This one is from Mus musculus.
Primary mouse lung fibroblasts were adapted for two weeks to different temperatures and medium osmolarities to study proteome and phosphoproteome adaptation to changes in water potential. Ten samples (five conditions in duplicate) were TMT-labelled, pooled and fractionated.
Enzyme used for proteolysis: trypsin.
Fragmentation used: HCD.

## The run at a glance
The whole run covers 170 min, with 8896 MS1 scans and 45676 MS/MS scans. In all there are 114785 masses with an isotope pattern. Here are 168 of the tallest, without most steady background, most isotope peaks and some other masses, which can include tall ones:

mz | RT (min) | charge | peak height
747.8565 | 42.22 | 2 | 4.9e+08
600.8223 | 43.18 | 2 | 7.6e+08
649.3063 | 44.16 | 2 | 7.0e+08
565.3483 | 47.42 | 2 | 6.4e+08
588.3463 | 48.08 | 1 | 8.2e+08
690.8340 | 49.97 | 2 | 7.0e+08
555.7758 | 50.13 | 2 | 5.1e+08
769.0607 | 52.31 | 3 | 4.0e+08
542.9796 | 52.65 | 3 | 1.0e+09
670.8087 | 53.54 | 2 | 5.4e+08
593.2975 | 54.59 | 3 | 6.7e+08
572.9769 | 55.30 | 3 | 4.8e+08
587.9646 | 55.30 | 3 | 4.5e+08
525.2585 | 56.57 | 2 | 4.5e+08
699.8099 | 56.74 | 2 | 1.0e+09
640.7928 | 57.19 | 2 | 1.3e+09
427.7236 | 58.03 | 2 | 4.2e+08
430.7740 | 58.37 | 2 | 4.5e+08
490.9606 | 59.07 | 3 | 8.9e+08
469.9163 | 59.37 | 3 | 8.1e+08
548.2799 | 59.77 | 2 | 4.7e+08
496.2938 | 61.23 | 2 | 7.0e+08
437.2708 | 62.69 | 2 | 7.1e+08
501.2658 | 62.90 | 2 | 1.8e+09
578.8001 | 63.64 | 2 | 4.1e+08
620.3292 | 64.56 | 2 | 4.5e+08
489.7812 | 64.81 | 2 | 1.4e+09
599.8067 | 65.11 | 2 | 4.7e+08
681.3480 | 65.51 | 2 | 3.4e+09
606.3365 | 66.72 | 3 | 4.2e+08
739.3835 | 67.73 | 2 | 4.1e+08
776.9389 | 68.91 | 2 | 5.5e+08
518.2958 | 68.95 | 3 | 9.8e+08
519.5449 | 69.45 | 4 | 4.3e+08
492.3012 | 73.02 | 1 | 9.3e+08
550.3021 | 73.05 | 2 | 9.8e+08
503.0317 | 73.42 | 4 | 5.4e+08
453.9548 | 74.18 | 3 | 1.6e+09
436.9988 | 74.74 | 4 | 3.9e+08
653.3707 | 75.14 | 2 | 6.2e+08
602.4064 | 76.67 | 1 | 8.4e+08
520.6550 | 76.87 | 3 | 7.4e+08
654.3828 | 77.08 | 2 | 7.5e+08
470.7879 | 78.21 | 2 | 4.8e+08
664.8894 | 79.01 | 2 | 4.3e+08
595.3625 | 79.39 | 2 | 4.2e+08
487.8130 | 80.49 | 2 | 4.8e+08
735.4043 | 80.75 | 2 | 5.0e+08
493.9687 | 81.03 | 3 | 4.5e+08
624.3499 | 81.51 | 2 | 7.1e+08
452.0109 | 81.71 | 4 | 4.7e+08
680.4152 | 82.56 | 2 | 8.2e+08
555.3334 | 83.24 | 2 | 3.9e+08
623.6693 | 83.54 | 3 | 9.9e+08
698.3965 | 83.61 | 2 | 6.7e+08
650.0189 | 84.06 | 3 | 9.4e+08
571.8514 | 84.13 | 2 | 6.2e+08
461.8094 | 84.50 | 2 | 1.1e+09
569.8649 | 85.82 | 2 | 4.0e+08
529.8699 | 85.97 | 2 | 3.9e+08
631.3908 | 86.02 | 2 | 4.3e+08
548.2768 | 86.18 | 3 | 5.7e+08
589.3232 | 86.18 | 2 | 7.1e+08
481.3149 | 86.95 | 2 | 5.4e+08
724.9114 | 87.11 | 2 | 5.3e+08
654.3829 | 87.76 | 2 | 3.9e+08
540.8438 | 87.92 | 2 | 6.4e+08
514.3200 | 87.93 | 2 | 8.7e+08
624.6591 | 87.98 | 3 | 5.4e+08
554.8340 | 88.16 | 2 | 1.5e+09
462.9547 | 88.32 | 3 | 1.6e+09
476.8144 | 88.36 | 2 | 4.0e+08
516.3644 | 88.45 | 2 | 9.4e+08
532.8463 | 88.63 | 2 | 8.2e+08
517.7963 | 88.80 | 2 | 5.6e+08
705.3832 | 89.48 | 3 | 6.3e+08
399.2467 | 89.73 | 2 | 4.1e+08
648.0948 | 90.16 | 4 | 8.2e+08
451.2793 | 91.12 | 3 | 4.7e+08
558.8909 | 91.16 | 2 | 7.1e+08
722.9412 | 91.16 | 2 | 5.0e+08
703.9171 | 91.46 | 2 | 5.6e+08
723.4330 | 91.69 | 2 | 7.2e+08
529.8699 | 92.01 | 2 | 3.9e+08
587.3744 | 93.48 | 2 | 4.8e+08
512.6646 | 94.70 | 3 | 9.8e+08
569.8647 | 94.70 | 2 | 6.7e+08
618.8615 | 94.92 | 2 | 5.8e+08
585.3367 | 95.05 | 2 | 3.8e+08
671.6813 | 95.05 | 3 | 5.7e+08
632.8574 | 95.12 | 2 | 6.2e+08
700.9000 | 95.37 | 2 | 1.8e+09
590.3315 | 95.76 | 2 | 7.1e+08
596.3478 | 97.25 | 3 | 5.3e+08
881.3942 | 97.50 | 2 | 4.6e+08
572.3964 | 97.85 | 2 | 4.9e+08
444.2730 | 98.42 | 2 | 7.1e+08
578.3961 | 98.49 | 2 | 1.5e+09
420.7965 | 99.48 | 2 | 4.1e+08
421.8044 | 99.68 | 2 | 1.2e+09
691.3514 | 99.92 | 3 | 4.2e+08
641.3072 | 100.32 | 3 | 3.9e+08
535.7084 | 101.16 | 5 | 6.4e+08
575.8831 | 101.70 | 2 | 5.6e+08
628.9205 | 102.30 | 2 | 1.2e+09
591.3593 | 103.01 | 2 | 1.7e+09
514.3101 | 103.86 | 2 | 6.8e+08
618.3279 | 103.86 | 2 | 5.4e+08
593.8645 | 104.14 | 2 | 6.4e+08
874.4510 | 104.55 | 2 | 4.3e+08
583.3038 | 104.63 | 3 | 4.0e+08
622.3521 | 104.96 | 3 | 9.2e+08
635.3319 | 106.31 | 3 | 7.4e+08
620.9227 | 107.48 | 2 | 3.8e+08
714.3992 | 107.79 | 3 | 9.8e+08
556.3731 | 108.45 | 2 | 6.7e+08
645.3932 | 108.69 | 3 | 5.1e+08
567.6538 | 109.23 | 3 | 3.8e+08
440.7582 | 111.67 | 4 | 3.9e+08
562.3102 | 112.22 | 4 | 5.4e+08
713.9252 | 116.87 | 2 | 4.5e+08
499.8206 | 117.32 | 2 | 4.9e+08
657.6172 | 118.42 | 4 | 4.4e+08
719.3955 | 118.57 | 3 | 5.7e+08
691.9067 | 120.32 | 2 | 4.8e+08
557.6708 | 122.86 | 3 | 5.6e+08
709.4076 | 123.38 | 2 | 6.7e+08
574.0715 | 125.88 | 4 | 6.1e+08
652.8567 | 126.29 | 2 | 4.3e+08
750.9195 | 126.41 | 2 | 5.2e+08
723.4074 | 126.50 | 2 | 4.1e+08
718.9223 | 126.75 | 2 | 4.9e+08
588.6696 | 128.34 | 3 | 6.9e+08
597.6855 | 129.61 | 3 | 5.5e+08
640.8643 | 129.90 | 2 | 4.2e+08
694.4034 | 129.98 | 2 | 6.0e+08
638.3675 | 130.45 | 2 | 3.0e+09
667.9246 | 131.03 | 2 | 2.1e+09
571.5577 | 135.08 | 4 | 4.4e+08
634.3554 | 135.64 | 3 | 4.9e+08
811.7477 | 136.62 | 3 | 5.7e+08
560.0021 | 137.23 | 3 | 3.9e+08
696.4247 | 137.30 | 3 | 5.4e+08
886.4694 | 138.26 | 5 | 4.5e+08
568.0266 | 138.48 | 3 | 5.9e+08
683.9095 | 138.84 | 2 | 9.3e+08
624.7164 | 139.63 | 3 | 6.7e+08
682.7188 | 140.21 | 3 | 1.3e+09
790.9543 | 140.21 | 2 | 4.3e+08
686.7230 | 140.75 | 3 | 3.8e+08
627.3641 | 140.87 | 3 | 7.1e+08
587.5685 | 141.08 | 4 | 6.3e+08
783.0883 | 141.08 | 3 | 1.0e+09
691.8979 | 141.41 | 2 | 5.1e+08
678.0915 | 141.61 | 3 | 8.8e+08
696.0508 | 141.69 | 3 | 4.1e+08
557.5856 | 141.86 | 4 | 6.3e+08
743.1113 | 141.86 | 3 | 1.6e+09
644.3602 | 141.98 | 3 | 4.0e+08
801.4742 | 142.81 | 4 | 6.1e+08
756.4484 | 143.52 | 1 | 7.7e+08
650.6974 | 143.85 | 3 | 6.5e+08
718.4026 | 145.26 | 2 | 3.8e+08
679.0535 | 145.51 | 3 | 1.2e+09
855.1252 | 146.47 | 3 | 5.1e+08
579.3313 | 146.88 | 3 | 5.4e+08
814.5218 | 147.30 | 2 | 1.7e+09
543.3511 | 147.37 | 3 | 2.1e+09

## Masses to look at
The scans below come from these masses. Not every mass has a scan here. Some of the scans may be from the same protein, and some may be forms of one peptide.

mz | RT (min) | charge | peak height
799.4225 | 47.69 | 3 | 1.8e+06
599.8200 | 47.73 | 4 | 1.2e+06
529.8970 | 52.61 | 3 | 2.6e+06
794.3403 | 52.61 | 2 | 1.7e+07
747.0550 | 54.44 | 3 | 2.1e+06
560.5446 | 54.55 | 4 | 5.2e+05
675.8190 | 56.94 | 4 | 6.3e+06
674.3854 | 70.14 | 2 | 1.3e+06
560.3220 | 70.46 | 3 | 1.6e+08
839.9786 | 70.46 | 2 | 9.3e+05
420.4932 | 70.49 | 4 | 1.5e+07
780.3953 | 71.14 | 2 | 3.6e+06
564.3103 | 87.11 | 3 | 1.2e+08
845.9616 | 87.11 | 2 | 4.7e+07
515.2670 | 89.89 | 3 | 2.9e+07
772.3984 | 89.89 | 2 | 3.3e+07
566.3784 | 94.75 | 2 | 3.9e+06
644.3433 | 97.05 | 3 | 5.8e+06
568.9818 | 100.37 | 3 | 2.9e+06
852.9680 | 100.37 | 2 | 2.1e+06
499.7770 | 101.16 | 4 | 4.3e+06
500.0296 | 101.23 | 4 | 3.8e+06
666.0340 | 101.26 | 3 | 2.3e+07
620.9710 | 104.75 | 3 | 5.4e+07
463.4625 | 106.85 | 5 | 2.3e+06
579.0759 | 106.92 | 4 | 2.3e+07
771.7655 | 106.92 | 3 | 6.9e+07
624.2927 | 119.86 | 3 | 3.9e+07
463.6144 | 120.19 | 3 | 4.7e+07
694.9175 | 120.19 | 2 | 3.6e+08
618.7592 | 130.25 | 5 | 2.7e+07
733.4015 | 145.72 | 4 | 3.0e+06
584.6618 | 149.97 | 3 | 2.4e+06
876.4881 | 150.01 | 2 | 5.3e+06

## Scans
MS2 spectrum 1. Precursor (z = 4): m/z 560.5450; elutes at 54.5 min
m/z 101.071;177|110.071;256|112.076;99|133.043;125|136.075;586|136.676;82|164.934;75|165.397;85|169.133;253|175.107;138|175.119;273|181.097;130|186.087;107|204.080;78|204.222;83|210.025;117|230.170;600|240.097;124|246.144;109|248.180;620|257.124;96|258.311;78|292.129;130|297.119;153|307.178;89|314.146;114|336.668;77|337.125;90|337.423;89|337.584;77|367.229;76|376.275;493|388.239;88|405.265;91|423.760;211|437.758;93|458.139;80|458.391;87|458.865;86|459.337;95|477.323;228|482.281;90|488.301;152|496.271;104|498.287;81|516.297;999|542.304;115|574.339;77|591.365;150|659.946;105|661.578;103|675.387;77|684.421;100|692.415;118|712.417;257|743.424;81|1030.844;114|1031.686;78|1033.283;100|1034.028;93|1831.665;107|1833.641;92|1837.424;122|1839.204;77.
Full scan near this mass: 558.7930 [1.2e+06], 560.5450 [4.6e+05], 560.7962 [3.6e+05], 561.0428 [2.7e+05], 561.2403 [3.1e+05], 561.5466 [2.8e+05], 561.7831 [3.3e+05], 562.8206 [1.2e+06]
Peak identities:
m/z 376.275: y1+
m/z 477.323: y2+
m/z 591.365: y3+
m/z 692.415: y4+
m/z 388.239: b2+
m/z 516.297: b3+
m/z 712.417: b5+
m/z 574.339: y3-NH3+
m/z 675.387: y4-NH3+
m/z 498.287: b3-H2O+
m/z 488.301: a3+
m/z 684.421: a5+
m/z 257.124: GQA internal
m/z 314.146: QQG internal
m/z 101.071: imm Q
m/z 133.043: imm C(cam)
m/z 136.075: imm Y
m/z 230.170: tag ion
Assignment: [TMT6plex]-ASQPVYQQGQAC[Carbamidomethyl]TNTK[TMT6plex] [0.90]

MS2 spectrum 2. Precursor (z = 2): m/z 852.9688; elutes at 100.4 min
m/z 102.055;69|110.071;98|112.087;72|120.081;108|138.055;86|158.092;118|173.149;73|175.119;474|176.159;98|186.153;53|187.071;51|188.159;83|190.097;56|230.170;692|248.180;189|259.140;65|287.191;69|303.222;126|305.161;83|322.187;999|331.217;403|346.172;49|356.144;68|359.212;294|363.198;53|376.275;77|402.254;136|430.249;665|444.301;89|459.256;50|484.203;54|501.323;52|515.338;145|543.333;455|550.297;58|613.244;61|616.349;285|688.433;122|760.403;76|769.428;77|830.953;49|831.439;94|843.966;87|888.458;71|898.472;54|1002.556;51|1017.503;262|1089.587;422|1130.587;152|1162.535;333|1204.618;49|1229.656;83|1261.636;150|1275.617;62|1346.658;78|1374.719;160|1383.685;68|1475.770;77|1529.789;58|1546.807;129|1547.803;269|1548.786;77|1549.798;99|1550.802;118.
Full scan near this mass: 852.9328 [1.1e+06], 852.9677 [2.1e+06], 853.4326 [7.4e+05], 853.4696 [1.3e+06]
Peak identities:
m/z 175.119: y1+
m/z 363.198: y3+
m/z 688.433: y6+
m/z 1002.556: y10+
m/z 1089.587: y11+
m/z 1204.618: y12+
m/z 1261.636: y13+
m/z 1374.719: y14+
m/z 331.217: b1+
m/z 444.301: b2+
m/z 501.323: b3+
m/z 616.349: b4+
m/z 760.403: b6+
m/z 831.439: b7+
m/z 888.458: b8+
m/z 1017.503: b9+
m/z 1130.587: b10+
m/z 1229.656: b11+
m/z 158.092: y1-NH3+
m/z 259.140: y2-NH3+
m/z 346.172: y3-NH3+
m/z 459.256: y4-NH3+
m/z 303.222: a1+
m/z 843.966: precursor-H2O++
m/z 102.055: imm E
m/z 112.087: imm R-NH3
m/z 230.170: tag ion
Assignment: [TMT6plex]-TLGDSGAGELVLSTR [0.99]
Probable co-eluting peptide: [TMT6plex]-EAIPEEQELDFR [z=2] - y2+ 322.187, b2+ 430.249, b3+ 543.333, y4+ 550.297, b5+ 769.428, b6+ 898.472, y9+ 1162.535, y10+ 1275.617, y11+ 1346.658, b10+ 1383.685

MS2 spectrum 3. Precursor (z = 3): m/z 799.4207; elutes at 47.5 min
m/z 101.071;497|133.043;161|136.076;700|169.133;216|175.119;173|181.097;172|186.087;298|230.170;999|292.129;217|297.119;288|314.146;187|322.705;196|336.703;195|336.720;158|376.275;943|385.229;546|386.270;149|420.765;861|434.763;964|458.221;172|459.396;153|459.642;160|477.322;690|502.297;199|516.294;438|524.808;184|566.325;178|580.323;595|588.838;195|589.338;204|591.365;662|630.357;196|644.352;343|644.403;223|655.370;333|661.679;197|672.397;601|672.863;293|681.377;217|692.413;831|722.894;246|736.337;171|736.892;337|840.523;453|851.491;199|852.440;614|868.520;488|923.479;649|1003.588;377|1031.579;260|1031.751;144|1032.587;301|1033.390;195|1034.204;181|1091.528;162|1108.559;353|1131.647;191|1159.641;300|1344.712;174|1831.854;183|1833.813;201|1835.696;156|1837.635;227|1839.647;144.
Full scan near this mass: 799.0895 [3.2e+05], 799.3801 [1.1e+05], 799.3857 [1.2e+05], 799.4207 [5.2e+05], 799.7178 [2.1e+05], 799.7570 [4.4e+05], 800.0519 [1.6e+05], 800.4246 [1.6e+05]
Peak identities:
m/z 376.275: y1+
m/z 477.322: y2+
m/z 591.365: y3+
m/z 692.413: y4+
m/z 852.440: y5+
m/z 923.479: y6+
m/z 1108.559: y8+
m/z 386.270: b1+
m/z 672.397: b4+
m/z 336.703: b4++
m/z 385.229: b5++
m/z 868.520: b6+
m/z 434.763: b6++
m/z 1031.579: b7+
m/z 516.294: b7++
m/z 1159.641: b8+
m/z 580.323: b8++
m/z 644.352: b9++
m/z 1344.712: b10+
m/z 672.863: b10++
m/z 736.892: b11++
m/z 1091.528: y8-NH3+
m/z 655.370: b4-NH3+
m/z 851.491: b6-NH3+
m/z 644.403: a4+
m/z 840.523: a6+
m/z 1003.588: a7+
m/z 1131.647: a8+
m/z 186.087: QG internal
m/z 292.129: YQ internal
m/z 314.146: QQG internal
m/z 101.071: imm Q
m/z 133.043: imm C(cam)
m/z 136.076: imm Y
m/z 230.170: tag ion
m/z 1032.587: b7+ isotope
Assignment: [TMT6plex]-RASQPVYQQGQAC[Carbamidomethyl]TNTK[TMT6plex] isolated at M+1 [0.99]

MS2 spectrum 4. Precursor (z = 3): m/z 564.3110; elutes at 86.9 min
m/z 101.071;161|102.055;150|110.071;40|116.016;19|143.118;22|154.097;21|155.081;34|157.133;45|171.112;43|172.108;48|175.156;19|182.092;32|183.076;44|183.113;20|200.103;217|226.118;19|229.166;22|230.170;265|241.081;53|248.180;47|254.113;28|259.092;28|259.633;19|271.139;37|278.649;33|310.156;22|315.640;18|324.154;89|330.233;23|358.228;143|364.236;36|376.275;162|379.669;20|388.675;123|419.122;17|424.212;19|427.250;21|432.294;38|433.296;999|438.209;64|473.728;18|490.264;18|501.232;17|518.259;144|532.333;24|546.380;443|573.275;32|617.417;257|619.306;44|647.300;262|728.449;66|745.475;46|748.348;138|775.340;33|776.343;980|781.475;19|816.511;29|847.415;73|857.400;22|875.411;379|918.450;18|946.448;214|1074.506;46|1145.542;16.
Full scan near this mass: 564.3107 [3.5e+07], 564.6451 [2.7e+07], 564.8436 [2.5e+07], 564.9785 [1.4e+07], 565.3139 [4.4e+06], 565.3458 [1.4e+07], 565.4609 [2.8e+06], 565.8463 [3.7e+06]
Peak identities:
m/z 376.275: y1+
m/z 433.296: y2+
m/z 546.380: y3+
m/z 617.417: y4+
m/z 745.475: y5+
m/z 816.511: y6+
m/z 358.228: b1+
m/z 518.259: b2+
m/z 647.300: b3+
m/z 776.343: b4+
m/z 875.411: b5+
m/z 946.448: b6+
m/z 1074.506: b7+
m/z 1145.542: b8+
m/z 728.449: y5-NH3+
m/z 501.232: b2-NH3+
m/z 857.400: b5-H2O+
m/z 330.233: a1+
m/z 490.264: a2+
m/z 619.306: a3+
m/z 748.348: a4+
m/z 847.415: a5+
m/z 918.450: a6+
m/z 143.118: VA-CO internal
m/z 171.112: VA internal
m/z 172.108: AQ-CO internal
m/z 200.103: AQ internal
m/z 241.081: EE-H2O internal
m/z 259.092: EE internal
m/z 271.139: AQA internal
m/z 419.122: C[Carbamidomethyl]EE internal
m/z 101.071: imm Q
m/z 102.055: imm E
m/z 230.170: tag ion
Assignment: [TMT6plex]-QC[Carbamidomethyl]EEVAQALGK[TMT6plex] [0.99]

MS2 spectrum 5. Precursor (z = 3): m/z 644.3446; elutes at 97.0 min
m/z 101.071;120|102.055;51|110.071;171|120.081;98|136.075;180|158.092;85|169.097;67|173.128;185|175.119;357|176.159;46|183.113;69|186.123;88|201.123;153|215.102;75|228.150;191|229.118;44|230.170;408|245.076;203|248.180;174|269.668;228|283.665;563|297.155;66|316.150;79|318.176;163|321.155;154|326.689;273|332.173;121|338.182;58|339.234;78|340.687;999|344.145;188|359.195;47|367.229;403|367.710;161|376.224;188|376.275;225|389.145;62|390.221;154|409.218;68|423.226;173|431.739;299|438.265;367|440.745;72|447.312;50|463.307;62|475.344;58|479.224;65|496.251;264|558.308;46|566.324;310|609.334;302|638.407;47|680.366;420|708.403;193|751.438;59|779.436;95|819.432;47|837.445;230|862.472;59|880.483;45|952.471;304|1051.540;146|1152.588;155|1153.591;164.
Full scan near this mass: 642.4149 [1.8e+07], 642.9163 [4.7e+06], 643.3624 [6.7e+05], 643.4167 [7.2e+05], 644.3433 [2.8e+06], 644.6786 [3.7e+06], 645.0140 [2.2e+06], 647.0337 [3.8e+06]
Peak identities:
m/z 175.119: y1+
m/z 338.182: y2+
m/z 409.218: y3+
m/z 496.251: y4+
m/z 609.334: y5+
m/z 708.403: y6+
m/z 837.445: y7+
m/z 952.471: y8+
m/z 1051.540: y9+
m/z 1152.588: y10+
m/z 367.229: b1+
m/z 438.265: b2+
m/z 566.324: b3+
m/z 283.665: b3++
m/z 680.366: b4+
m/z 340.687: b4++
m/z 779.436: b5+
m/z 390.221: b5++
m/z 880.483: b6+
m/z 440.745: b6++
m/z 158.092: y1-NH3+
m/z 321.155: y2-NH3+
m/z 479.224: y4-NH3+
m/z 819.432: y7-H2O+
m/z 332.173: b4-NH3++
m/z 862.472: b6-H2O+
m/z 431.739: b6-H2O++
m/z 339.234: a1+
m/z 751.438: a5+
m/z 173.128: VT-CO internal
m/z 183.113: VT-H2O internal
m/z 201.123: VT internal
m/z 215.102: VD internal
m/z 229.118: EV internal
m/z 245.076: DE internal
m/z 316.150: TVD internal
m/z 344.145: VDE internal
m/z 101.071: imm Q
m/z 102.055: imm E
m/z 110.071: imm H
m/z 136.075: imm Y
m/z 230.170: tag ion
m/z 1153.591: y10+ isotope
Assignment: [TMT6plex]-HAQNVTVDEVISAYR [0.99]

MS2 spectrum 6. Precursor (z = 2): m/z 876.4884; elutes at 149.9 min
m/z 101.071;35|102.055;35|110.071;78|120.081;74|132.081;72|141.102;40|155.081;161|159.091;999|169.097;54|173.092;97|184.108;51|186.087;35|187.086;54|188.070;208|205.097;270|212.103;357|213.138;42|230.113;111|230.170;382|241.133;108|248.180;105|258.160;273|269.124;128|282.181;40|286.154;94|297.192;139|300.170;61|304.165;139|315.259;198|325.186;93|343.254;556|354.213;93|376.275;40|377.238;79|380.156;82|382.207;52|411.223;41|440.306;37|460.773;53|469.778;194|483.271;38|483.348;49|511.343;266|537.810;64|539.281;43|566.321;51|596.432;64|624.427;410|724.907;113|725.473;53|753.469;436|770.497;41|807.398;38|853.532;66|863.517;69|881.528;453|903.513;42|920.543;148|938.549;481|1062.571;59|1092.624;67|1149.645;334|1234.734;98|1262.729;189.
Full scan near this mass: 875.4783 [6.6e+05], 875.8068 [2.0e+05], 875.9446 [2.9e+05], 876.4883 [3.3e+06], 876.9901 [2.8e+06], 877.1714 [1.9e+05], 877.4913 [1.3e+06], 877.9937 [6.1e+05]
Peak identities:
m/z 205.097: y1+
m/z 304.165: y2+
m/z 343.254: b1+
m/z 440.306: b2+
m/z 511.343: b3+
m/z 624.427: b4+
m/z 753.469: b5+
m/z 881.528: b6+
m/z 938.549: b7+
m/z 1092.624: b9+
m/z 1149.645: b10+
m/z 1262.729: b11+
m/z 187.086: y1-H2O+
m/z 286.154: y2-H2O+
m/z 863.517: b6-H2O+
m/z 920.543: b7-H2O+
m/z 315.259: a1+
m/z 483.348: a3+
m/z 596.432: a4+
m/z 725.473: a5+
m/z 853.532: a6+
m/z 1234.734: a11+
m/z 141.102: PA-CO internal
m/z 155.081: GP internal
m/z 169.097: PA internal
m/z 186.087: QG internal
m/z 212.103: GPG internal
m/z 269.124: GPGG internal
m/z 282.181: PAL internal
m/z 300.170: LW internal
m/z 325.186: PGGL internal
m/z 411.223: PALE internal
m/z 539.281: PALEQ internal
m/z 101.071: imm Q
m/z 102.055: imm E
m/z 159.091: imm W
m/z 230.170: tag ion
Assignment: [TMT6plex]-LPALEQGPGGLWVW [0.99]

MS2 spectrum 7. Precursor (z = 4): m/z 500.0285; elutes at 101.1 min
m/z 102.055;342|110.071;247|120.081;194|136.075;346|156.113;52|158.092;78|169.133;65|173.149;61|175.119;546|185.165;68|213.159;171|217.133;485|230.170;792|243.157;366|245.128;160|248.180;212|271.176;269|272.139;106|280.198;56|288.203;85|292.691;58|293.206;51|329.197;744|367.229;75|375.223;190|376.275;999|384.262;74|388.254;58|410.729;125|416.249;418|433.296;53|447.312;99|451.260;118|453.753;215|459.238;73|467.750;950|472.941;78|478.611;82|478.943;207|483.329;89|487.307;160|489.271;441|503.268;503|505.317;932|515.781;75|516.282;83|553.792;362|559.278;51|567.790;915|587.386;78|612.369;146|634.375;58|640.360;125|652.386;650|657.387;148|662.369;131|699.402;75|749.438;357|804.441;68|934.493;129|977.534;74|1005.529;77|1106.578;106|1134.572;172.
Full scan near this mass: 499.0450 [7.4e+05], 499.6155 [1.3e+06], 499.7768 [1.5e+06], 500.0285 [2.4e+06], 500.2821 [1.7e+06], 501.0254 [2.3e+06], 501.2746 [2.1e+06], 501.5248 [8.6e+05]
Peak identities:
m/z 376.275: y1+
m/z 505.317: y2+
m/z 652.386: y3+
m/z 749.438: y4+
m/z 375.223: y4++
m/z 657.387: b4+
m/z 329.197: b4++
m/z 410.729: b5++
m/z 934.493: b6+
m/z 467.750: b6++
m/z 1005.529: b7+
m/z 503.268: b7++
m/z 1134.572: b8+
m/z 567.790: b8++
m/z 487.307: y2-H2O+
m/z 634.375: y3-H2O+
m/z 640.360: b4-NH3+
m/z 459.238: b6-NH3++
m/z 559.278: b8-NH3++
m/z 977.534: a7+
m/z 1106.578: a8+
m/z 217.133: PF-CO internal
m/z 245.128: PF internal
m/z 102.055: imm E
m/z 120.081: imm F
m/z 136.075: imm Y
m/z 230.170: tag ion
Assignment: [TMT6plex]-RGVDYNAEIPFEK[TMT6plex] isolated at M+1 [0.99]

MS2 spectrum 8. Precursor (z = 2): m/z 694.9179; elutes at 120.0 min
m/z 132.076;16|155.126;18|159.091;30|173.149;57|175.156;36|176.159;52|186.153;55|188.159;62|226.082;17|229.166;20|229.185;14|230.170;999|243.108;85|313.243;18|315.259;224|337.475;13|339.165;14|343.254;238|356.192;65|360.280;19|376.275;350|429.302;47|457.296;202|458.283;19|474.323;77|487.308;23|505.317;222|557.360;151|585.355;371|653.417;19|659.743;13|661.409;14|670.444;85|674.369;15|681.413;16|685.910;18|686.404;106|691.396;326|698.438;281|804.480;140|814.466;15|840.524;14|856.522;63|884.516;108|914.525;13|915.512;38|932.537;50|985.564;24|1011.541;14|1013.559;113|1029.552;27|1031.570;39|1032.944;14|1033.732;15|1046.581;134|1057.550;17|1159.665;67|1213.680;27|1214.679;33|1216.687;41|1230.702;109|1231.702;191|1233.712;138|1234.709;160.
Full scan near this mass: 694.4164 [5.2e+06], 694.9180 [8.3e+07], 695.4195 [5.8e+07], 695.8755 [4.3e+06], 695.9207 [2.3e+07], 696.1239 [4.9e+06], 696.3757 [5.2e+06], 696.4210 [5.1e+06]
Peak identities:
m/z 376.275: y1+
m/z 505.317: y2+
m/z 691.396: y3+
m/z 804.480: y4+
m/z 932.537: y5+
m/z 1046.581: y6+
m/z 343.254: b1+
m/z 457.296: b2+
m/z 585.355: b3+
m/z 698.438: b4+
m/z 884.516: b5+
m/z 1013.559: b6+
m/z 487.308: y2-H2O+
m/z 674.369: y3-NH3+
m/z 914.525: y5-H2O+
m/z 915.512: y5-NH3+
m/z 1029.552: y6-NH3+
m/z 681.413: b4-NH3+
m/z 315.259: a1+
m/z 429.302: a2+
m/z 557.360: a3+
m/z 670.444: a4+
m/z 856.522: a5+
m/z 985.564: a6+
m/z 685.910: precursor-H2O++
m/z 686.404: precursor-NH3++
m/z 243.108: NQ internal
m/z 356.192: NQL internal
m/z 159.091: imm W
m/z 230.170: tag ion
Assignment: [TMT6plex]-LNQLWEK[TMT6plex] [0.99]

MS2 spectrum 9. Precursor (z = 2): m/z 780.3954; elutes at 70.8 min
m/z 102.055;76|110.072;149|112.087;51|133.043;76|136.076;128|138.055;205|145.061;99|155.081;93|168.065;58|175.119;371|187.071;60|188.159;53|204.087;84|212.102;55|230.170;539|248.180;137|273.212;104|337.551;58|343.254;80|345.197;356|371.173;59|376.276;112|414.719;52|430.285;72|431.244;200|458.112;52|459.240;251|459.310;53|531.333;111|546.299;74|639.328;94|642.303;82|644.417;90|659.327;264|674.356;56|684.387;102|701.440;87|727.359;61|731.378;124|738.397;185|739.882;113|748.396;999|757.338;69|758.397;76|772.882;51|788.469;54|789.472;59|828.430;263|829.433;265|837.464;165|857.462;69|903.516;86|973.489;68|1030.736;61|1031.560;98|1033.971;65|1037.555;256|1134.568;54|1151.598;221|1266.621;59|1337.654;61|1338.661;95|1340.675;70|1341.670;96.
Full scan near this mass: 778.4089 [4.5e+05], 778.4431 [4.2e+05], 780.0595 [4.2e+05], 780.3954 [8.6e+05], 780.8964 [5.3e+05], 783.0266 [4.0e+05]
Peak identities:
m/z 175.119: y1+
m/z 659.327: y5+
m/z 758.397: y6+
m/z 857.462: y7+
m/z 345.197: b1+
m/z 459.240: b2+
m/z 642.303: y5-NH3+
m/z 1037.555: y9-CH4SO+
m/z 1151.598: y10-CH4SO+
m/z 639.328: b4-CH4SO+
m/z 738.397: b5-CH4SO+
m/z 837.464: b6-CH4SO+
m/z 431.244: a2+
m/z 748.396: precursor-CH4SO++
m/z 112.087: imm R-NH3
m/z 133.043: imm C(cam)
m/z 230.170: tag ion
Assignment: [TMT6plex]-DNPM[Oxidation]VVPLC[Carbamidomethyl]NR [0.99]

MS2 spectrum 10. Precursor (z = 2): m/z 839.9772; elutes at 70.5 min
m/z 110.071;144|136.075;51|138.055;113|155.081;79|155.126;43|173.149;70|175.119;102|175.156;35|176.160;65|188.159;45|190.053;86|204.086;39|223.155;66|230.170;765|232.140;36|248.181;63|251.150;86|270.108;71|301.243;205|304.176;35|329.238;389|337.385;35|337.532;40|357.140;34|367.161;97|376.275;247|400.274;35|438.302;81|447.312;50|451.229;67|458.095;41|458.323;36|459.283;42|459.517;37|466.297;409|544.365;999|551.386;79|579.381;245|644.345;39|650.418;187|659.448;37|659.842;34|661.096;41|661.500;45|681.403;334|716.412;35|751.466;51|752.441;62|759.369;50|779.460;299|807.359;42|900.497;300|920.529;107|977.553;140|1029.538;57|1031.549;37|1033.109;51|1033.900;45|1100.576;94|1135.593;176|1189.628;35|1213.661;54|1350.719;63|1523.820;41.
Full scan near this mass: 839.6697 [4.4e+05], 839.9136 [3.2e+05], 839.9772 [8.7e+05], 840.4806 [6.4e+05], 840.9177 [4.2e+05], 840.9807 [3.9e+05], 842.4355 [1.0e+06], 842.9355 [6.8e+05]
Peak identities:
m/z 376.275: y1+
m/z 447.312: y2+
m/z 544.365: y3+
m/z 716.412: y5+
m/z 900.497: y7+
m/z 1029.538: y8+
m/z 1100.576: y9+
m/z 1213.661: y10+
m/z 1350.719: y11+
m/z 329.238: b1+
m/z 466.297: b2+
m/z 579.381: b3+
m/z 650.418: b4+
m/z 779.460: b5+
m/z 1135.593: b9+
m/z 301.243: a1+
m/z 438.302: a2+
m/z 551.386: a3+
m/z 751.466: a5+
m/z 223.155: HL-CO internal
m/z 251.150: HL internal
m/z 270.108: GDP internal
m/z 357.140: PSGD internal
m/z 451.229: HLAE internal
m/z 110.071: imm H
m/z 230.170: tag ion
Assignment: [TMT6plex]-VHLAEPSGDPAK[TMT6plex] [0.99]

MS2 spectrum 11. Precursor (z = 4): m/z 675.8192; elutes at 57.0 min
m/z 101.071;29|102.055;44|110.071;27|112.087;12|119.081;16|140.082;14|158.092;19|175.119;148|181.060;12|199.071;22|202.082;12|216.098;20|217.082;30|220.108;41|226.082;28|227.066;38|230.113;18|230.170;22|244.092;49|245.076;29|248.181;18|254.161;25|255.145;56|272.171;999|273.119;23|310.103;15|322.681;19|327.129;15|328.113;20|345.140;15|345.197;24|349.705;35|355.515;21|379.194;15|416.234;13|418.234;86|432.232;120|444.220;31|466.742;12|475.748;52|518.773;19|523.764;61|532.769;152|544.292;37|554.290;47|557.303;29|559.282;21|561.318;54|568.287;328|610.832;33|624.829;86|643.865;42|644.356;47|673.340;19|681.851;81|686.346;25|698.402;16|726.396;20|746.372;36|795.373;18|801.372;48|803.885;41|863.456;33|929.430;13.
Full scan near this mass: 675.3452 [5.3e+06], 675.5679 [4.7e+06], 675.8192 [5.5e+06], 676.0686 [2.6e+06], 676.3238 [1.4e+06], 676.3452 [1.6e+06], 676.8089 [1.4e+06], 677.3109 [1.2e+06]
Peak identities:
m/z 175.119: y1+
m/z 272.171: y2+
m/z 444.220: y4+
m/z 557.303: y5+
m/z 686.346: y6+
m/z 801.372: y7+
m/z 929.430: y8+
m/z 345.197: b1+
m/z 416.234: b2+
m/z 544.292: b3+
m/z 158.092: y1-NH3+
m/z 254.161: y2-H2O+
m/z 255.145: y2-NH3+
m/z 726.396: b5-CH4SO+
m/z 863.456: b6-CH4SO+
m/z 199.071: DT-H2O internal
m/z 202.082: SN internal
m/z 216.098: NE-CO internal
m/z 217.082: DT internal
m/z 226.082: NE-H2O internal
m/z 227.066: ED-H2O internal
m/z 230.113: TQ internal
m/z 244.092: NE internal
m/z 245.076: ED internal
m/z 273.119: SNA internal
m/z 327.129: DTQ-H2O internal
m/z 345.140: DTQ internal
m/z 101.071: imm Q
m/z 102.055: imm E
m/z 110.071: imm H
m/z 112.087: imm R-NH3
m/z 230.170: tag ion
Assignment: [TMT6plex]-DAQM[Oxidation]VHSNALNEDTQDELGDPR [0.90]

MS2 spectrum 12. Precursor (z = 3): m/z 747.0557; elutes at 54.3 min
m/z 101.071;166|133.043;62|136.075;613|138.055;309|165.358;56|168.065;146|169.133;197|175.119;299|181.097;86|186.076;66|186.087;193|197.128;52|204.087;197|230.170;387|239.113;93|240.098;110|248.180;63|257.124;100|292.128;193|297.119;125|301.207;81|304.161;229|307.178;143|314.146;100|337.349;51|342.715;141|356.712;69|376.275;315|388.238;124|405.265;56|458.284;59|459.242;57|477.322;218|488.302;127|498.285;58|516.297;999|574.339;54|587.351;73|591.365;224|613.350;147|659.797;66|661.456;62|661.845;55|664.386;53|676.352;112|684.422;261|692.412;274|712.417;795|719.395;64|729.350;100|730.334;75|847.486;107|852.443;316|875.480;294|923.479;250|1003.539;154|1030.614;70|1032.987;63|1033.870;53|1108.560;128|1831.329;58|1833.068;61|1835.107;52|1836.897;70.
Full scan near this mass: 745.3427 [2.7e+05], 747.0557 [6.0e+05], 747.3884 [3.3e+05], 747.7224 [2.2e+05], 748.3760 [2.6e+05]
The same neutral mass as scan 1, in a different charge state and at about the same time. Recurring here: scan 1's b2+, b3+, b5+, y1+, y2+, y3+ and y4+.
Peak identities:
m/z 376.275: y1+
m/z 477.322: y2+
m/z 591.365: y3+
m/z 692.412: y4+
m/z 852.443: y5+
m/z 923.479: y6+
m/z 1108.560: y8+
m/z 301.207: b1+
m/z 388.238: b2+
m/z 516.297: b3+
m/z 613.350: b4+
m/z 712.417: b5+
m/z 875.480: b6+
m/z 1003.539: b7+
m/z 574.339: y3-NH3+
m/z 498.285: b3-H2O+
m/z 488.302: a3+
m/z 684.422: a5+
m/z 847.486: a6+
m/z 169.133: PV-CO internal
m/z 186.087: QG internal
m/z 197.128: PV internal
m/z 257.124: QQ internal
m/z 292.128: YQ internal
m/z 314.146: QQG internal
m/z 101.071: imm Q
m/z 133.043: imm C(cam)
m/z 136.075: imm Y
m/z 230.170: tag ion
Assignment: [TMT6plex]-ASQPVYQQGQAC[Carbamidomethyl]TNTK[TMT6plex] [0.99]

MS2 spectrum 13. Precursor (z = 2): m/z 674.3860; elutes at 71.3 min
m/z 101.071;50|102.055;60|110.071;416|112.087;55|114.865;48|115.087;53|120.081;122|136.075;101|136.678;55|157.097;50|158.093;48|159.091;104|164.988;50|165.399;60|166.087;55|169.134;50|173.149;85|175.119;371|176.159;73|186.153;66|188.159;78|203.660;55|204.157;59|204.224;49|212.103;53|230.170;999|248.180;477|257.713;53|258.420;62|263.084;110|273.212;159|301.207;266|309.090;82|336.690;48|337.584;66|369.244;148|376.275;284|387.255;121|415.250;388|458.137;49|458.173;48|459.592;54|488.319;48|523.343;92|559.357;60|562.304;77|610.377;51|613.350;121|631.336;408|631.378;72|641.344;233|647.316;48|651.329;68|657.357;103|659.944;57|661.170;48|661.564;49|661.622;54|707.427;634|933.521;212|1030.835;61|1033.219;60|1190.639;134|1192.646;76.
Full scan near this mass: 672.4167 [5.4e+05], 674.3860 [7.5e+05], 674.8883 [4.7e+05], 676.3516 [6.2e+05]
Peak identities:
m/z 376.275: y1+
m/z 523.343: y2+
m/z 610.377: y3+
m/z 707.427: y4+
m/z 933.521: y6+
m/z 301.207: b1+
m/z 415.250: b2+
m/z 641.344: b4+
m/z 273.212: a1+
m/z 387.255: a2+
m/z 613.350: a4+
m/z 102.055: imm E
m/z 120.081: imm F
m/z 230.170: tag ion
Assignment: [TMT6plex]-ANPEPSFK[TMT6plex] [0.99]

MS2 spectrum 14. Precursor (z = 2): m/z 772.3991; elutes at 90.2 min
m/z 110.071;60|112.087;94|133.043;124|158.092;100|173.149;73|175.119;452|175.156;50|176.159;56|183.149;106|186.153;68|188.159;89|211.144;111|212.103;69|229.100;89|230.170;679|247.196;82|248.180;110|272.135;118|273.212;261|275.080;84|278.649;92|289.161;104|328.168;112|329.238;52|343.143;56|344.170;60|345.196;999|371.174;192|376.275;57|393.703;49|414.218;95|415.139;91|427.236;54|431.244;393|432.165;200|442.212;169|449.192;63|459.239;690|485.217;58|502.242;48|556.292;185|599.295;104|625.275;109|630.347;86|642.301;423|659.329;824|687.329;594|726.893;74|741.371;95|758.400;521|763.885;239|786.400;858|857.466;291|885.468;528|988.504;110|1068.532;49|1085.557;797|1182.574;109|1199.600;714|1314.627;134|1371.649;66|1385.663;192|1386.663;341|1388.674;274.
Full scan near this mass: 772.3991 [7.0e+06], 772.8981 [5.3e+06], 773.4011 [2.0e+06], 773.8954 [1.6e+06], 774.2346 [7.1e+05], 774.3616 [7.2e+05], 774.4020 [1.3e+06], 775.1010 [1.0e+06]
Relative to scan 9, the neutral mass is about 15.99 Da lighter. Recurring here: scan 9's b1+, b2+, y1+, y5+, y6+ and y7+.
Peak identities:
m/z 175.119: y1+
m/z 289.161: y2+
m/z 449.192: y3+
m/z 659.329: y5+
m/z 758.400: y6+
m/z 857.466: y7+
m/z 988.504: y8+
m/z 1085.557: y9+
m/z 1199.600: y10+
m/z 345.196: b1+
m/z 459.239: b2+
m/z 556.292: b3+
m/z 687.329: b4+
m/z 786.400: b5+
m/z 885.468: b6+
m/z 158.092: y1-NH3+
m/z 272.135: y2-NH3+
m/z 432.165: y3-NH3+
m/z 642.301: y5-NH3+
m/z 741.371: y6-NH3+
m/z 1068.532: y9-NH3+
m/z 1182.574: y10-NH3+
m/z 442.212: b2-NH3+
m/z 431.244: a2+
m/z 763.885: precursor-NH3++
m/z 183.149: PL-CO internal
m/z 211.144: PL internal
m/z 212.103: NP internal
m/z 229.100: PM internal
m/z 275.080: C[Carbamidomethyl]N internal
m/z 328.168: PMV internal
m/z 343.143: NPM internal
m/z 371.174: PLC[Carbamidomethyl] internal
m/z 427.236: PMVV internal
m/z 485.217: PLC[Carbamidomethyl]N internal
m/z 112.087: imm R-NH3
m/z 133.043: imm C(cam)
m/z 230.170: tag ion
Assignment: [TMT6plex]-DNPMVVPLC[Carbamidomethyl]NR [0.99]

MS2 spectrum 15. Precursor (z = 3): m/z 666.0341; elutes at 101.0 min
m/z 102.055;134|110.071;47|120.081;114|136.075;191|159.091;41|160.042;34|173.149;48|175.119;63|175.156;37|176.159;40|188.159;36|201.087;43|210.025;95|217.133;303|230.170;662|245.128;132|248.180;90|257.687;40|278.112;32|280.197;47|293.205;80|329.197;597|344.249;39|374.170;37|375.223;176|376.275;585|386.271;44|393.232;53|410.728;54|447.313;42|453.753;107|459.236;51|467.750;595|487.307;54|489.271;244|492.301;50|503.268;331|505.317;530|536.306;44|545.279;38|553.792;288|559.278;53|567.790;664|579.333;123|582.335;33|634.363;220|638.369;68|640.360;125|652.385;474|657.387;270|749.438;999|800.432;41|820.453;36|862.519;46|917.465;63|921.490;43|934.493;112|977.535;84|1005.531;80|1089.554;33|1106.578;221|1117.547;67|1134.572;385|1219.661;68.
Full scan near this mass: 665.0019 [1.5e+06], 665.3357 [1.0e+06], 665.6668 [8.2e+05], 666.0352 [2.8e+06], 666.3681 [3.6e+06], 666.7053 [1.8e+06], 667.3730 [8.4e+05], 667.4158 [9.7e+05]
Peak identities:
m/z 376.275: y1+
m/z 505.317: y2+
m/z 652.385: y3+
m/z 749.438: y4+
m/z 375.223: y4++
m/z 862.519: y5+
m/z 386.271: b1+
m/z 657.387: b4+
m/z 329.197: b4++
m/z 820.453: b5+
m/z 410.728: b5++
m/z 934.493: b6+
m/z 467.750: b6++
m/z 1005.531: b7+
m/z 503.268: b7++
m/z 1134.572: b8+
m/z 567.790: b8++
m/z 487.307: y2-H2O+
m/z 640.360: b4-NH3+
m/z 917.465: b6-NH3+
m/z 459.236: b6-NH3++
m/z 1117.547: b8-NH3+
m/z 559.278: b8-NH3++
m/z 977.535: a7+
m/z 1106.578: a8+
m/z 201.087: AE internal
m/z 217.133: PF-CO internal
m/z 245.128: PF internal
m/z 278.112: YN internal
m/z 374.170: PFE internal
m/z 102.055: imm E
m/z 120.081: imm F
m/z 136.075: imm Y
m/z 230.170: tag ion
Assignment: [TMT6plex]-RGVDYNAEIPFEK[TMT6plex] [0.99]

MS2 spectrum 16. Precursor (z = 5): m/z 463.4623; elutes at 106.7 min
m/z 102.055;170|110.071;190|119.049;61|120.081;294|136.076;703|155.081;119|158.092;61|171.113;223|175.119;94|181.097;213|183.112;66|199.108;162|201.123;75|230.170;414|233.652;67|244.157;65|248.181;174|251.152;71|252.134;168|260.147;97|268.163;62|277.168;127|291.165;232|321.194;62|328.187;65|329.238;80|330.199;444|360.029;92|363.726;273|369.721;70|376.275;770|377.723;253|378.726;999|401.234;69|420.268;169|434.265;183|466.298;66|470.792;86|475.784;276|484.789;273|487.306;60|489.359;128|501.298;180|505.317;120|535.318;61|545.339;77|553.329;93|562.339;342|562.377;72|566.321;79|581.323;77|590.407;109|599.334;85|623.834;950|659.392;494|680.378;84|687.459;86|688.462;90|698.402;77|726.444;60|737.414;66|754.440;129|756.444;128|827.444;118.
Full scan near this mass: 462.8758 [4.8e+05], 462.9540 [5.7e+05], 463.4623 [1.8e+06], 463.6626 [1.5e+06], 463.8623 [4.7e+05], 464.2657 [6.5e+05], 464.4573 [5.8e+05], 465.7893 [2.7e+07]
Peak identities:
m/z 376.275: y1+
m/z 505.317: y2+
m/z 562.339: y3+
m/z 659.392: y4+
m/z 330.199: y4++
m/z 756.444: y5+
m/z 378.726: y5++
m/z 501.298: b2+
m/z 251.152: b2++
m/z 328.187: b4++
m/z 754.440: b5+
m/z 377.723: b5++
m/z 434.265: b6++
m/z 484.789: b7++
m/z 566.321: b8++
m/z 623.834: b9++
m/z 680.378: b10++
m/z 487.306: y2-H2O+
m/z 244.157: y2-H2O++
m/z 321.194: y4-H2O++
m/z 369.721: y5-H2O++
m/z 581.323: b3-NH3+
m/z 291.165: b3-NH3++
m/z 737.414: b5-NH3+
m/z 475.784: b7-H2O++
m/z 726.444: a5+
m/z 155.081: PG internal
m/z 171.113: PT-CO internal
m/z 181.097: PT-H2O internal
m/z 199.108: PT internal
m/z 252.134: PPG internal
m/z 102.055: imm E
m/z 136.076: imm Y
m/z 230.170: tag ion
Assignment: [TMT6plex]-RDPGVITYDLPTPPGEK[TMT6plex] [0.99]

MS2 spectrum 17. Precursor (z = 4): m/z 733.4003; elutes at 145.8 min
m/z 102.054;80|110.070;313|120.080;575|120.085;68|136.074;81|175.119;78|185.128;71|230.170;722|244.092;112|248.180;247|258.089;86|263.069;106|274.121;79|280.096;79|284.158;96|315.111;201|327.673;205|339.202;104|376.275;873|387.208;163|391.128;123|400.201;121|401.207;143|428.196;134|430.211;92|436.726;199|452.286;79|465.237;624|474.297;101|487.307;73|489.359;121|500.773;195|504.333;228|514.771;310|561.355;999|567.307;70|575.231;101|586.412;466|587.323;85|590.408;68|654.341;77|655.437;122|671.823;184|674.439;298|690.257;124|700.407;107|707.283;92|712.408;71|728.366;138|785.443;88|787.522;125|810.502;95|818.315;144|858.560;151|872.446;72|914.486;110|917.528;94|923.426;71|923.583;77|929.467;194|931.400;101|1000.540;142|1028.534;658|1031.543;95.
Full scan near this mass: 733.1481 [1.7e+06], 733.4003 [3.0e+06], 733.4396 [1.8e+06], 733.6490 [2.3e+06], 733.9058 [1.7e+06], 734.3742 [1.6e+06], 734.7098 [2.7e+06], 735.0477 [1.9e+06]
Peak identities:
m/z 376.275: y1+
m/z 504.333: y2+
m/z 561.355: y3+
m/z 674.439: y4+
m/z 787.522: y5+
m/z 858.560: y6+
m/z 567.307: b3+
m/z 284.158: b3++
m/z 654.341: b4+
m/z 327.673: b4++
m/z 401.207: b5++
m/z 872.446: b6+
m/z 436.726: b6++
m/z 929.467: b7+
m/z 465.237: b7++
m/z 1028.534: b8+
m/z 514.771: b8++
m/z 671.823: b11++
m/z 728.366: b12++
m/z 923.426: b15++
m/z 487.307: y2-NH3+
m/z 1000.540: a8+
m/z 185.128: IA internal
m/z 244.092: DQ internal
m/z 258.089: PC[Carbamidomethyl] internal
m/z 263.069: M[Oxidation]D internal
m/z 315.111: PC[Carbamidomethyl]G internal
m/z 391.128: M[Oxidation]DQ internal
m/z 428.196: PC[Carbamidomethyl]GI internal
m/z 575.231: PC[Carbamidomethyl]GIM[Oxidation] internal
m/z 690.257: PC[Carbamidomethyl]GIM[Oxidation]D internal
m/z 102.054: imm E
m/z 110.070: imm H
m/z 120.080: imm F
m/z 230.170: tag ion
Assignment: [TMT6plex]-AEHSFAGVPC[Carbamidomethyl]GIM[Oxidation]DQLIALLGQK[TMT6plex] isolated at M+1 [0.99]

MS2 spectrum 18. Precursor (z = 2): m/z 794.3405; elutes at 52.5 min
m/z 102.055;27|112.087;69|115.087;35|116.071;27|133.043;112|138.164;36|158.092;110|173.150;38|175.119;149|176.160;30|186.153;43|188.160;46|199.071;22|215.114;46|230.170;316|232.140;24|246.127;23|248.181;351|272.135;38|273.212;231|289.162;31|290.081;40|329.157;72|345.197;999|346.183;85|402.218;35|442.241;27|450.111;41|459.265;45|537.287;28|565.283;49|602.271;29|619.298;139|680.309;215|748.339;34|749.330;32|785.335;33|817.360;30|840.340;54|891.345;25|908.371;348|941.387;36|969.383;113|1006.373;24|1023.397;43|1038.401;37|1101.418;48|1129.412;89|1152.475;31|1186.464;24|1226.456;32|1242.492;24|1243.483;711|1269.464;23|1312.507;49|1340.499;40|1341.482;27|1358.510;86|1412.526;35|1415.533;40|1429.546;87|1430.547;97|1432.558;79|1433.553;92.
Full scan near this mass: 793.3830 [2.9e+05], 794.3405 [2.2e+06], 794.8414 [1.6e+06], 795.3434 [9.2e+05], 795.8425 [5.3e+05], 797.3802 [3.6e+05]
Peak identities:
m/z 175.119: y1+
m/z 232.140: y2+
m/z 289.162: y3+
m/z 346.183: y4+
m/z 459.265: y5+
m/z 619.298: y6+
m/z 748.339: y7+
m/z 908.371: y8+
m/z 1023.397: y9+
m/z 1186.464: y10+
m/z 1243.483: y11+
m/z 345.197: b1+
m/z 402.218: b2+
m/z 565.283: b3+
m/z 680.309: b4+
m/z 840.340: b5+
m/z 969.383: b6+
m/z 1129.412: b7+
m/z 1242.492: b8+
m/z 158.092: y1-NH3+
m/z 215.114: y2-NH3+
m/z 272.135: y3-NH3+
m/z 329.157: y4-NH3+
m/z 442.241: y5-NH3+
m/z 602.271: y6-NH3+
m/z 891.345: y8-NH3+
m/z 1006.373: y9-NH3+
m/z 1226.456: y11-NH3+
m/z 537.287: a3+
m/z 941.387: a6+
m/z 1101.418: a7+
m/z 785.335: precursor-H2O++
m/z 290.081: C[Carbamidomethyl]E internal
m/z 450.111: C[Carbamidomethyl]EC[Carbamidomethyl] internal
m/z 102.055: imm E
m/z 112.087: imm R-NH3
m/z 133.043: imm C(cam)
m/z 230.170: tag ion
Assignment: [TMT6plex]-N[Deamidated]GYDC[Carbamidomethyl]EC[Carbamidomethyl]LGGGR [0.99]

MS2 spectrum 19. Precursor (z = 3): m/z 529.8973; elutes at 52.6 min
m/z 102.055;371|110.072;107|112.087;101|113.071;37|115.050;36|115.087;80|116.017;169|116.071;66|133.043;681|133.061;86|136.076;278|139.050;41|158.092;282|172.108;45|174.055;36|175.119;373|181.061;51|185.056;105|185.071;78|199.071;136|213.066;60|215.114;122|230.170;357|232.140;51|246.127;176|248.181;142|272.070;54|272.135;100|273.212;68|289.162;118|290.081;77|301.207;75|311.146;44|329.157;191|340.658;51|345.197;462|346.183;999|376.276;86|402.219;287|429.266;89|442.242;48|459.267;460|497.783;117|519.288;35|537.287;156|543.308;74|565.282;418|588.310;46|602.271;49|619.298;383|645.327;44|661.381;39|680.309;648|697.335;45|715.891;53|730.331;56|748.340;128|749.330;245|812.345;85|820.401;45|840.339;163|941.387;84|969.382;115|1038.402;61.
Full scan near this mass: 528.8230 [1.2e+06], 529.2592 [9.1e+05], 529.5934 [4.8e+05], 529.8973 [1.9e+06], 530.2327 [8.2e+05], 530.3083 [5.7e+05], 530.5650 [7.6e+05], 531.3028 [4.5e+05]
The same neutral mass as scan 18, at another charge and at about the same time. Shared peaks include that scan's b6+, y1+, y2+, y3+, y4+, y5+, y6+ and y7+.
Peak identities:
m/z 175.119: y1+
m/z 232.140: y2+
m/z 289.162: y3+
m/z 346.183: y4+
m/z 459.267: y5+
m/z 619.298: y6+
m/z 748.340: y7+
m/z 345.197: b1+
m/z 402.219: b2+
m/z 565.282: b3+
m/z 680.309: b4+
m/z 840.339: b5+
m/z 969.382: b6+
m/z 158.092: y1-NH3+
m/z 215.114: y2-NH3+
m/z 272.135: y3-NH3+
m/z 329.157: y4-NH3+
m/z 442.242: y5-NH3+
m/z 602.271: y6-NH3+
m/z 730.331: y7-H2O+
m/z 537.287: a3+
m/z 812.345: a5+
m/z 941.387: a6+
m/z 115.050: GG internal
m/z 272.070: C[Carbamidomethyl]E-H2O internal
m/z 290.081: C[Carbamidomethyl]E internal
m/z 102.055: imm E
m/z 112.087: imm R-NH3
m/z 133.043: imm C(cam)
m/z 136.076: imm Y
m/z 230.170: tag ion
Assignment: [TMT6plex]-N[Deamidated]GYDC[Carbamidomethyl]EC[Carbamidomethyl]LGGGR [0.99]

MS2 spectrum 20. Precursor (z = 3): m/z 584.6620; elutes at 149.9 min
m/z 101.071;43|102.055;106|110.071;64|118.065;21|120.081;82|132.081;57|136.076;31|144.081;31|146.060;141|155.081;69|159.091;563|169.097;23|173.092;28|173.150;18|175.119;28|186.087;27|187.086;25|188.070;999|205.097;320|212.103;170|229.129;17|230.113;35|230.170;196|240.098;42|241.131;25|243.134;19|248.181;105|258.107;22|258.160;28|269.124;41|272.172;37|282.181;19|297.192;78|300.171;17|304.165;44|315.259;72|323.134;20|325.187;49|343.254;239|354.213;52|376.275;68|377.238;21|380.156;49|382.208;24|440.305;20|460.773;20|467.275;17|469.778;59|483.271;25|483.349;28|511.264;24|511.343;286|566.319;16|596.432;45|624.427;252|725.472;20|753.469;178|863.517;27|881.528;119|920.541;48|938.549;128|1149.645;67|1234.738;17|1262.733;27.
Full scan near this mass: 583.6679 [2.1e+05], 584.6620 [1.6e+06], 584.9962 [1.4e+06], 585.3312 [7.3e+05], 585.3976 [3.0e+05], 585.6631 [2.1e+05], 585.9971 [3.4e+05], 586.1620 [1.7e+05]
The same neutral mass as scan 6, at another charge and at about the same time. Recurring here: that scan's b4+, b5+, b6+, b7+, b10+, b11+, y1+ and y2+.
Peak identities:
m/z 205.097: y1+
m/z 304.165: y2+
m/z 343.254: b1+
m/z 440.305: b2+
m/z 511.343: b3+
m/z 624.427: b4+
m/z 753.469: b5+
m/z 881.528: b6+
m/z 938.549: b7+
m/z 1149.645: b10+
m/z 1262.733: b11+
m/z 187.086: y1-H2O+
m/z 863.517: b6-H2O+
m/z 920.541: b7-H2O+
m/z 315.259: a1+
m/z 483.349: a3+
m/z 596.432: a4+
m/z 725.472: a5+
m/z 1234.738: a11+
m/z 155.081: GP internal
m/z 169.097: PA internal
m/z 186.087: QG internal
m/z 212.103: GPG internal
m/z 230.113: EQ-CO internal
m/z 240.098: EQ-H2O internal
m/z 243.134: LE internal
m/z 258.107: EQ internal
m/z 269.124: GPGG internal
m/z 282.181: PAL internal
m/z 300.171: LW internal
m/z 325.187: PGGL internal
m/z 511.264: PGGLW internal
m/z 101.071: imm Q
m/z 102.055: imm E
m/z 159.091: imm W
m/z 230.170: tag ion
Assignment: [TMT6plex]-LPALEQGPGGLWVW [0.99]

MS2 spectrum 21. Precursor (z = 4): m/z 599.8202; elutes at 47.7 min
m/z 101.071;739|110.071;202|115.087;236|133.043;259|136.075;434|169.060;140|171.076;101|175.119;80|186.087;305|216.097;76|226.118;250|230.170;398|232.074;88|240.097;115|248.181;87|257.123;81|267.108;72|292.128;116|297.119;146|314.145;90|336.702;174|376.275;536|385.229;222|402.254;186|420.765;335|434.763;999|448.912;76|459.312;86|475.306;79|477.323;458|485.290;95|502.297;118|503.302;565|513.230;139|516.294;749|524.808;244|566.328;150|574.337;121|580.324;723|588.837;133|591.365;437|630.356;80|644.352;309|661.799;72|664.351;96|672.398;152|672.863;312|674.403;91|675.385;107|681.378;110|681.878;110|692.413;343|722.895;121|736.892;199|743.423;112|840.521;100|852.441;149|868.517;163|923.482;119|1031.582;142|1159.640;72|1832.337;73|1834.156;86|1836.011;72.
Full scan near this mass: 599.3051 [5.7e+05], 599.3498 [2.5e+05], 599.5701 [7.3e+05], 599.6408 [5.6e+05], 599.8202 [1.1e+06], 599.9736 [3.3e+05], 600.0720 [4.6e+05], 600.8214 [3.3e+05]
Peak identities:
m/z 376.275: y1+
m/z 477.323: y2+
m/z 591.365: y3+
m/z 692.413: y4+
m/z 852.441: y5+
m/z 923.482: y6+
m/z 672.398: b4+
m/z 336.702: b4++
m/z 385.229: b5++
m/z 868.517: b6+
m/z 434.763: b6++
m/z 1031.582: b7+
m/z 516.294: b7++
m/z 1159.640: b8+
m/z 580.324: b8++
m/z 644.352: b9++
m/z 672.863: b10++
m/z 736.892: b11++
m/z 459.312: y2-H2O+
m/z 574.337: y3-NH3+
m/z 674.403: y4-H2O+
m/z 675.385: y4-NH3+
m/z 664.351: b10-NH3++
m/z 840.521: a6+
m/z 186.087: QG internal
m/z 216.097: SQ internal
m/z 226.118: QP internal
m/z 232.074: AC[Carbamidomethyl] internal
m/z 257.123: QQ internal
m/z 292.128: YQ internal
m/z 314.145: QQG internal
m/z 101.071: imm Q
m/z 133.043: imm C(cam)
m/z 136.075: imm Y
m/z 230.170: tag ion
Assignment: [TMT6plex]-RASQPVYQQGQAC[Carbamidomethyl]TNTK[TMT6plex] isolated at M+1 [0.99]

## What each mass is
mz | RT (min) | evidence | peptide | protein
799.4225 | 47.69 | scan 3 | [TMT6plex]-RASQPVYQQGQAC[Carbamidomethyl]TNTK[TMT6plex] isolated at M+1 | Mical1
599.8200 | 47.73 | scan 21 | [TMT6plex]-RASQPVYQQGQAC[Carbamidomethyl]TNTK[TMT6plex] isolated at M+1 | Mical1
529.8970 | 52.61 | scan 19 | [TMT6plex]-N[Deamidated]GYDC[Carbamidomethyl]EC[Carbamidomethyl]LGGGR | Phpt1
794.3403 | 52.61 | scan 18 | [TMT6plex]-N[Deamidated]GYDC[Carbamidomethyl]EC[Carbamidomethyl]LGGGR | Phpt1
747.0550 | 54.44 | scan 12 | [TMT6plex]-ASQPVYQQGQAC[Carbamidomethyl]TNTK[TMT6plex] | Mical1
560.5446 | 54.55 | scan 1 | [TMT6plex]-ASQPVYQQGQAC[Carbamidomethyl]TNTK[TMT6plex] | Mical1
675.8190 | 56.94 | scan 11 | [TMT6plex]-DAQM[Oxidation]VHSNALNEDTQDELGDPR | Lrpap1
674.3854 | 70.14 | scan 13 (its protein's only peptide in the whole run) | [TMT6plex]-ANPEPSFK[TMT6plex] | Bcor (rests on one peptide)
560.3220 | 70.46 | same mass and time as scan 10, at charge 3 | [TMT6plex]-VHLAEPSGDPAK[TMT6plex] | Phpt1
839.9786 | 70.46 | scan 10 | [TMT6plex]-VHLAEPSGDPAK[TMT6plex] | Phpt1
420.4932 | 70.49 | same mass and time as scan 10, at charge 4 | [TMT6plex]-VHLAEPSGDPAK[TMT6plex] | Phpt1
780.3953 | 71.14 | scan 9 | [TMT6plex]-DNPM[Oxidation]VVPLC[Carbamidomethyl]NR | Vars1
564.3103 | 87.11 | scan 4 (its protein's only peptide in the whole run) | [TMT6plex]-QC[Carbamidomethyl]EEVAQALGK[TMT6plex] | Galk1 (rests on one peptide)
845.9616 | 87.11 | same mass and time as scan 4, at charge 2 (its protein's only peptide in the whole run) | [TMT6plex]-QC[Carbamidomethyl]EEVAQALGK[TMT6plex] | Galk1 (rests on one peptide)
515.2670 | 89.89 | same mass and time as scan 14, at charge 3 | [TMT6plex]-DNPMVVPLC[Carbamidomethyl]NR | Vars1
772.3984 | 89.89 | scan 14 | [TMT6plex]-DNPMVVPLC[Carbamidomethyl]NR | Vars1
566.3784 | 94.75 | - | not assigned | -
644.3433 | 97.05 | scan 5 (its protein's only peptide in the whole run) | [TMT6plex]-HAQNVTVDEVISAYR | Ppp1r37 (rests on one peptide)
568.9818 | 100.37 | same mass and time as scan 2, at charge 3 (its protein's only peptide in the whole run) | [TMT6plex]-TLGDSGAGELVLSTR | Pdgfrb (rests on one peptide)
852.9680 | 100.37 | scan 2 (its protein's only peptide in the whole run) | [TMT6plex]-TLGDSGAGELVLSTR | Pdgfrb (rests on one peptide)
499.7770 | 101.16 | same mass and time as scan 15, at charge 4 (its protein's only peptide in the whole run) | [TMT6plex]-RGVDYNAEIPFEK[TMT6plex] | Cdc5l (rests on one peptide)
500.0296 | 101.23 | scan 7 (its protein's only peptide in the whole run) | [TMT6plex]-RGVDYNAEIPFEK[TMT6plex] isolated at M+1 | Cdc5l (rests on one peptide)
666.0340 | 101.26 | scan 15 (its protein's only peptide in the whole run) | [TMT6plex]-RGVDYNAEIPFEK[TMT6plex] | Cdc5l (rests on one peptide)
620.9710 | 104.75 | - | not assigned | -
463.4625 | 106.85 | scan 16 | [TMT6plex]-RDPGVITYDLPTPPGEK[TMT6plex] | Vars1
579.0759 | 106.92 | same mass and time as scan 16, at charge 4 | [TMT6plex]-RDPGVITYDLPTPPGEK[TMT6plex] | Vars1
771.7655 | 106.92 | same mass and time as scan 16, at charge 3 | [TMT6plex]-RDPGVITYDLPTPPGEK[TMT6plex] | Vars1
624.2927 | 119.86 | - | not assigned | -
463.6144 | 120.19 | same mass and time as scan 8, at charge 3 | [TMT6plex]-LNQLWEK[TMT6plex] | Lrpap1
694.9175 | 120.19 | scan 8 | [TMT6plex]-LNQLWEK[TMT6plex] | Lrpap1
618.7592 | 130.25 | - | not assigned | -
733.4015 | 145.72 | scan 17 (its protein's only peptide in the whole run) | [TMT6plex]-AEHSFAGVPC[Carbamidomethyl]GIM[Oxidation]DQLIALLGQK[TMT6plex] isolated at M+1 | Galk1 (rests on one peptide)
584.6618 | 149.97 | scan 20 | [TMT6plex]-LPALEQGPGGLWVW | Vars1
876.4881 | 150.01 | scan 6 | [TMT6plex]-LPALEQGPGGLWVW | Vars1

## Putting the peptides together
- Scans 1, 3, 12 and 21: 2 peptides of [F-actin]-monooxygenase MICAL1 (Mical1, Q8VDP3). These scans cover residues 70-86 of its 1048 residues.
- Scans 4 and 17: 2 peptides of Galactokinase (Galk1, Q9R0N0). These scans cover residues 173-195 and 242-252 of its 392 residues.
- Scans 6, 9, 14, 16 and 20: 3 peptides of Valine--tRNA ligase (Vars1, Q9Z1Q9). These scans cover residues 57-70, 272-288 and 654-664 of its 1263 residues.
- Scans 8 and 11: 2 peptides of Alpha-2-macroglobulin receptor-associated protein (Lrpap1, P55302). These scans cover residues 62-68 and 132-153 of its 360 residues.
- Scans 10, 18 and 19: 2 peptides of 14 kDa phosphohistidine phosphatase (Phpt1, Q9DAK9). These scans cover residues 26-37 and 66-77 of its 124 residues.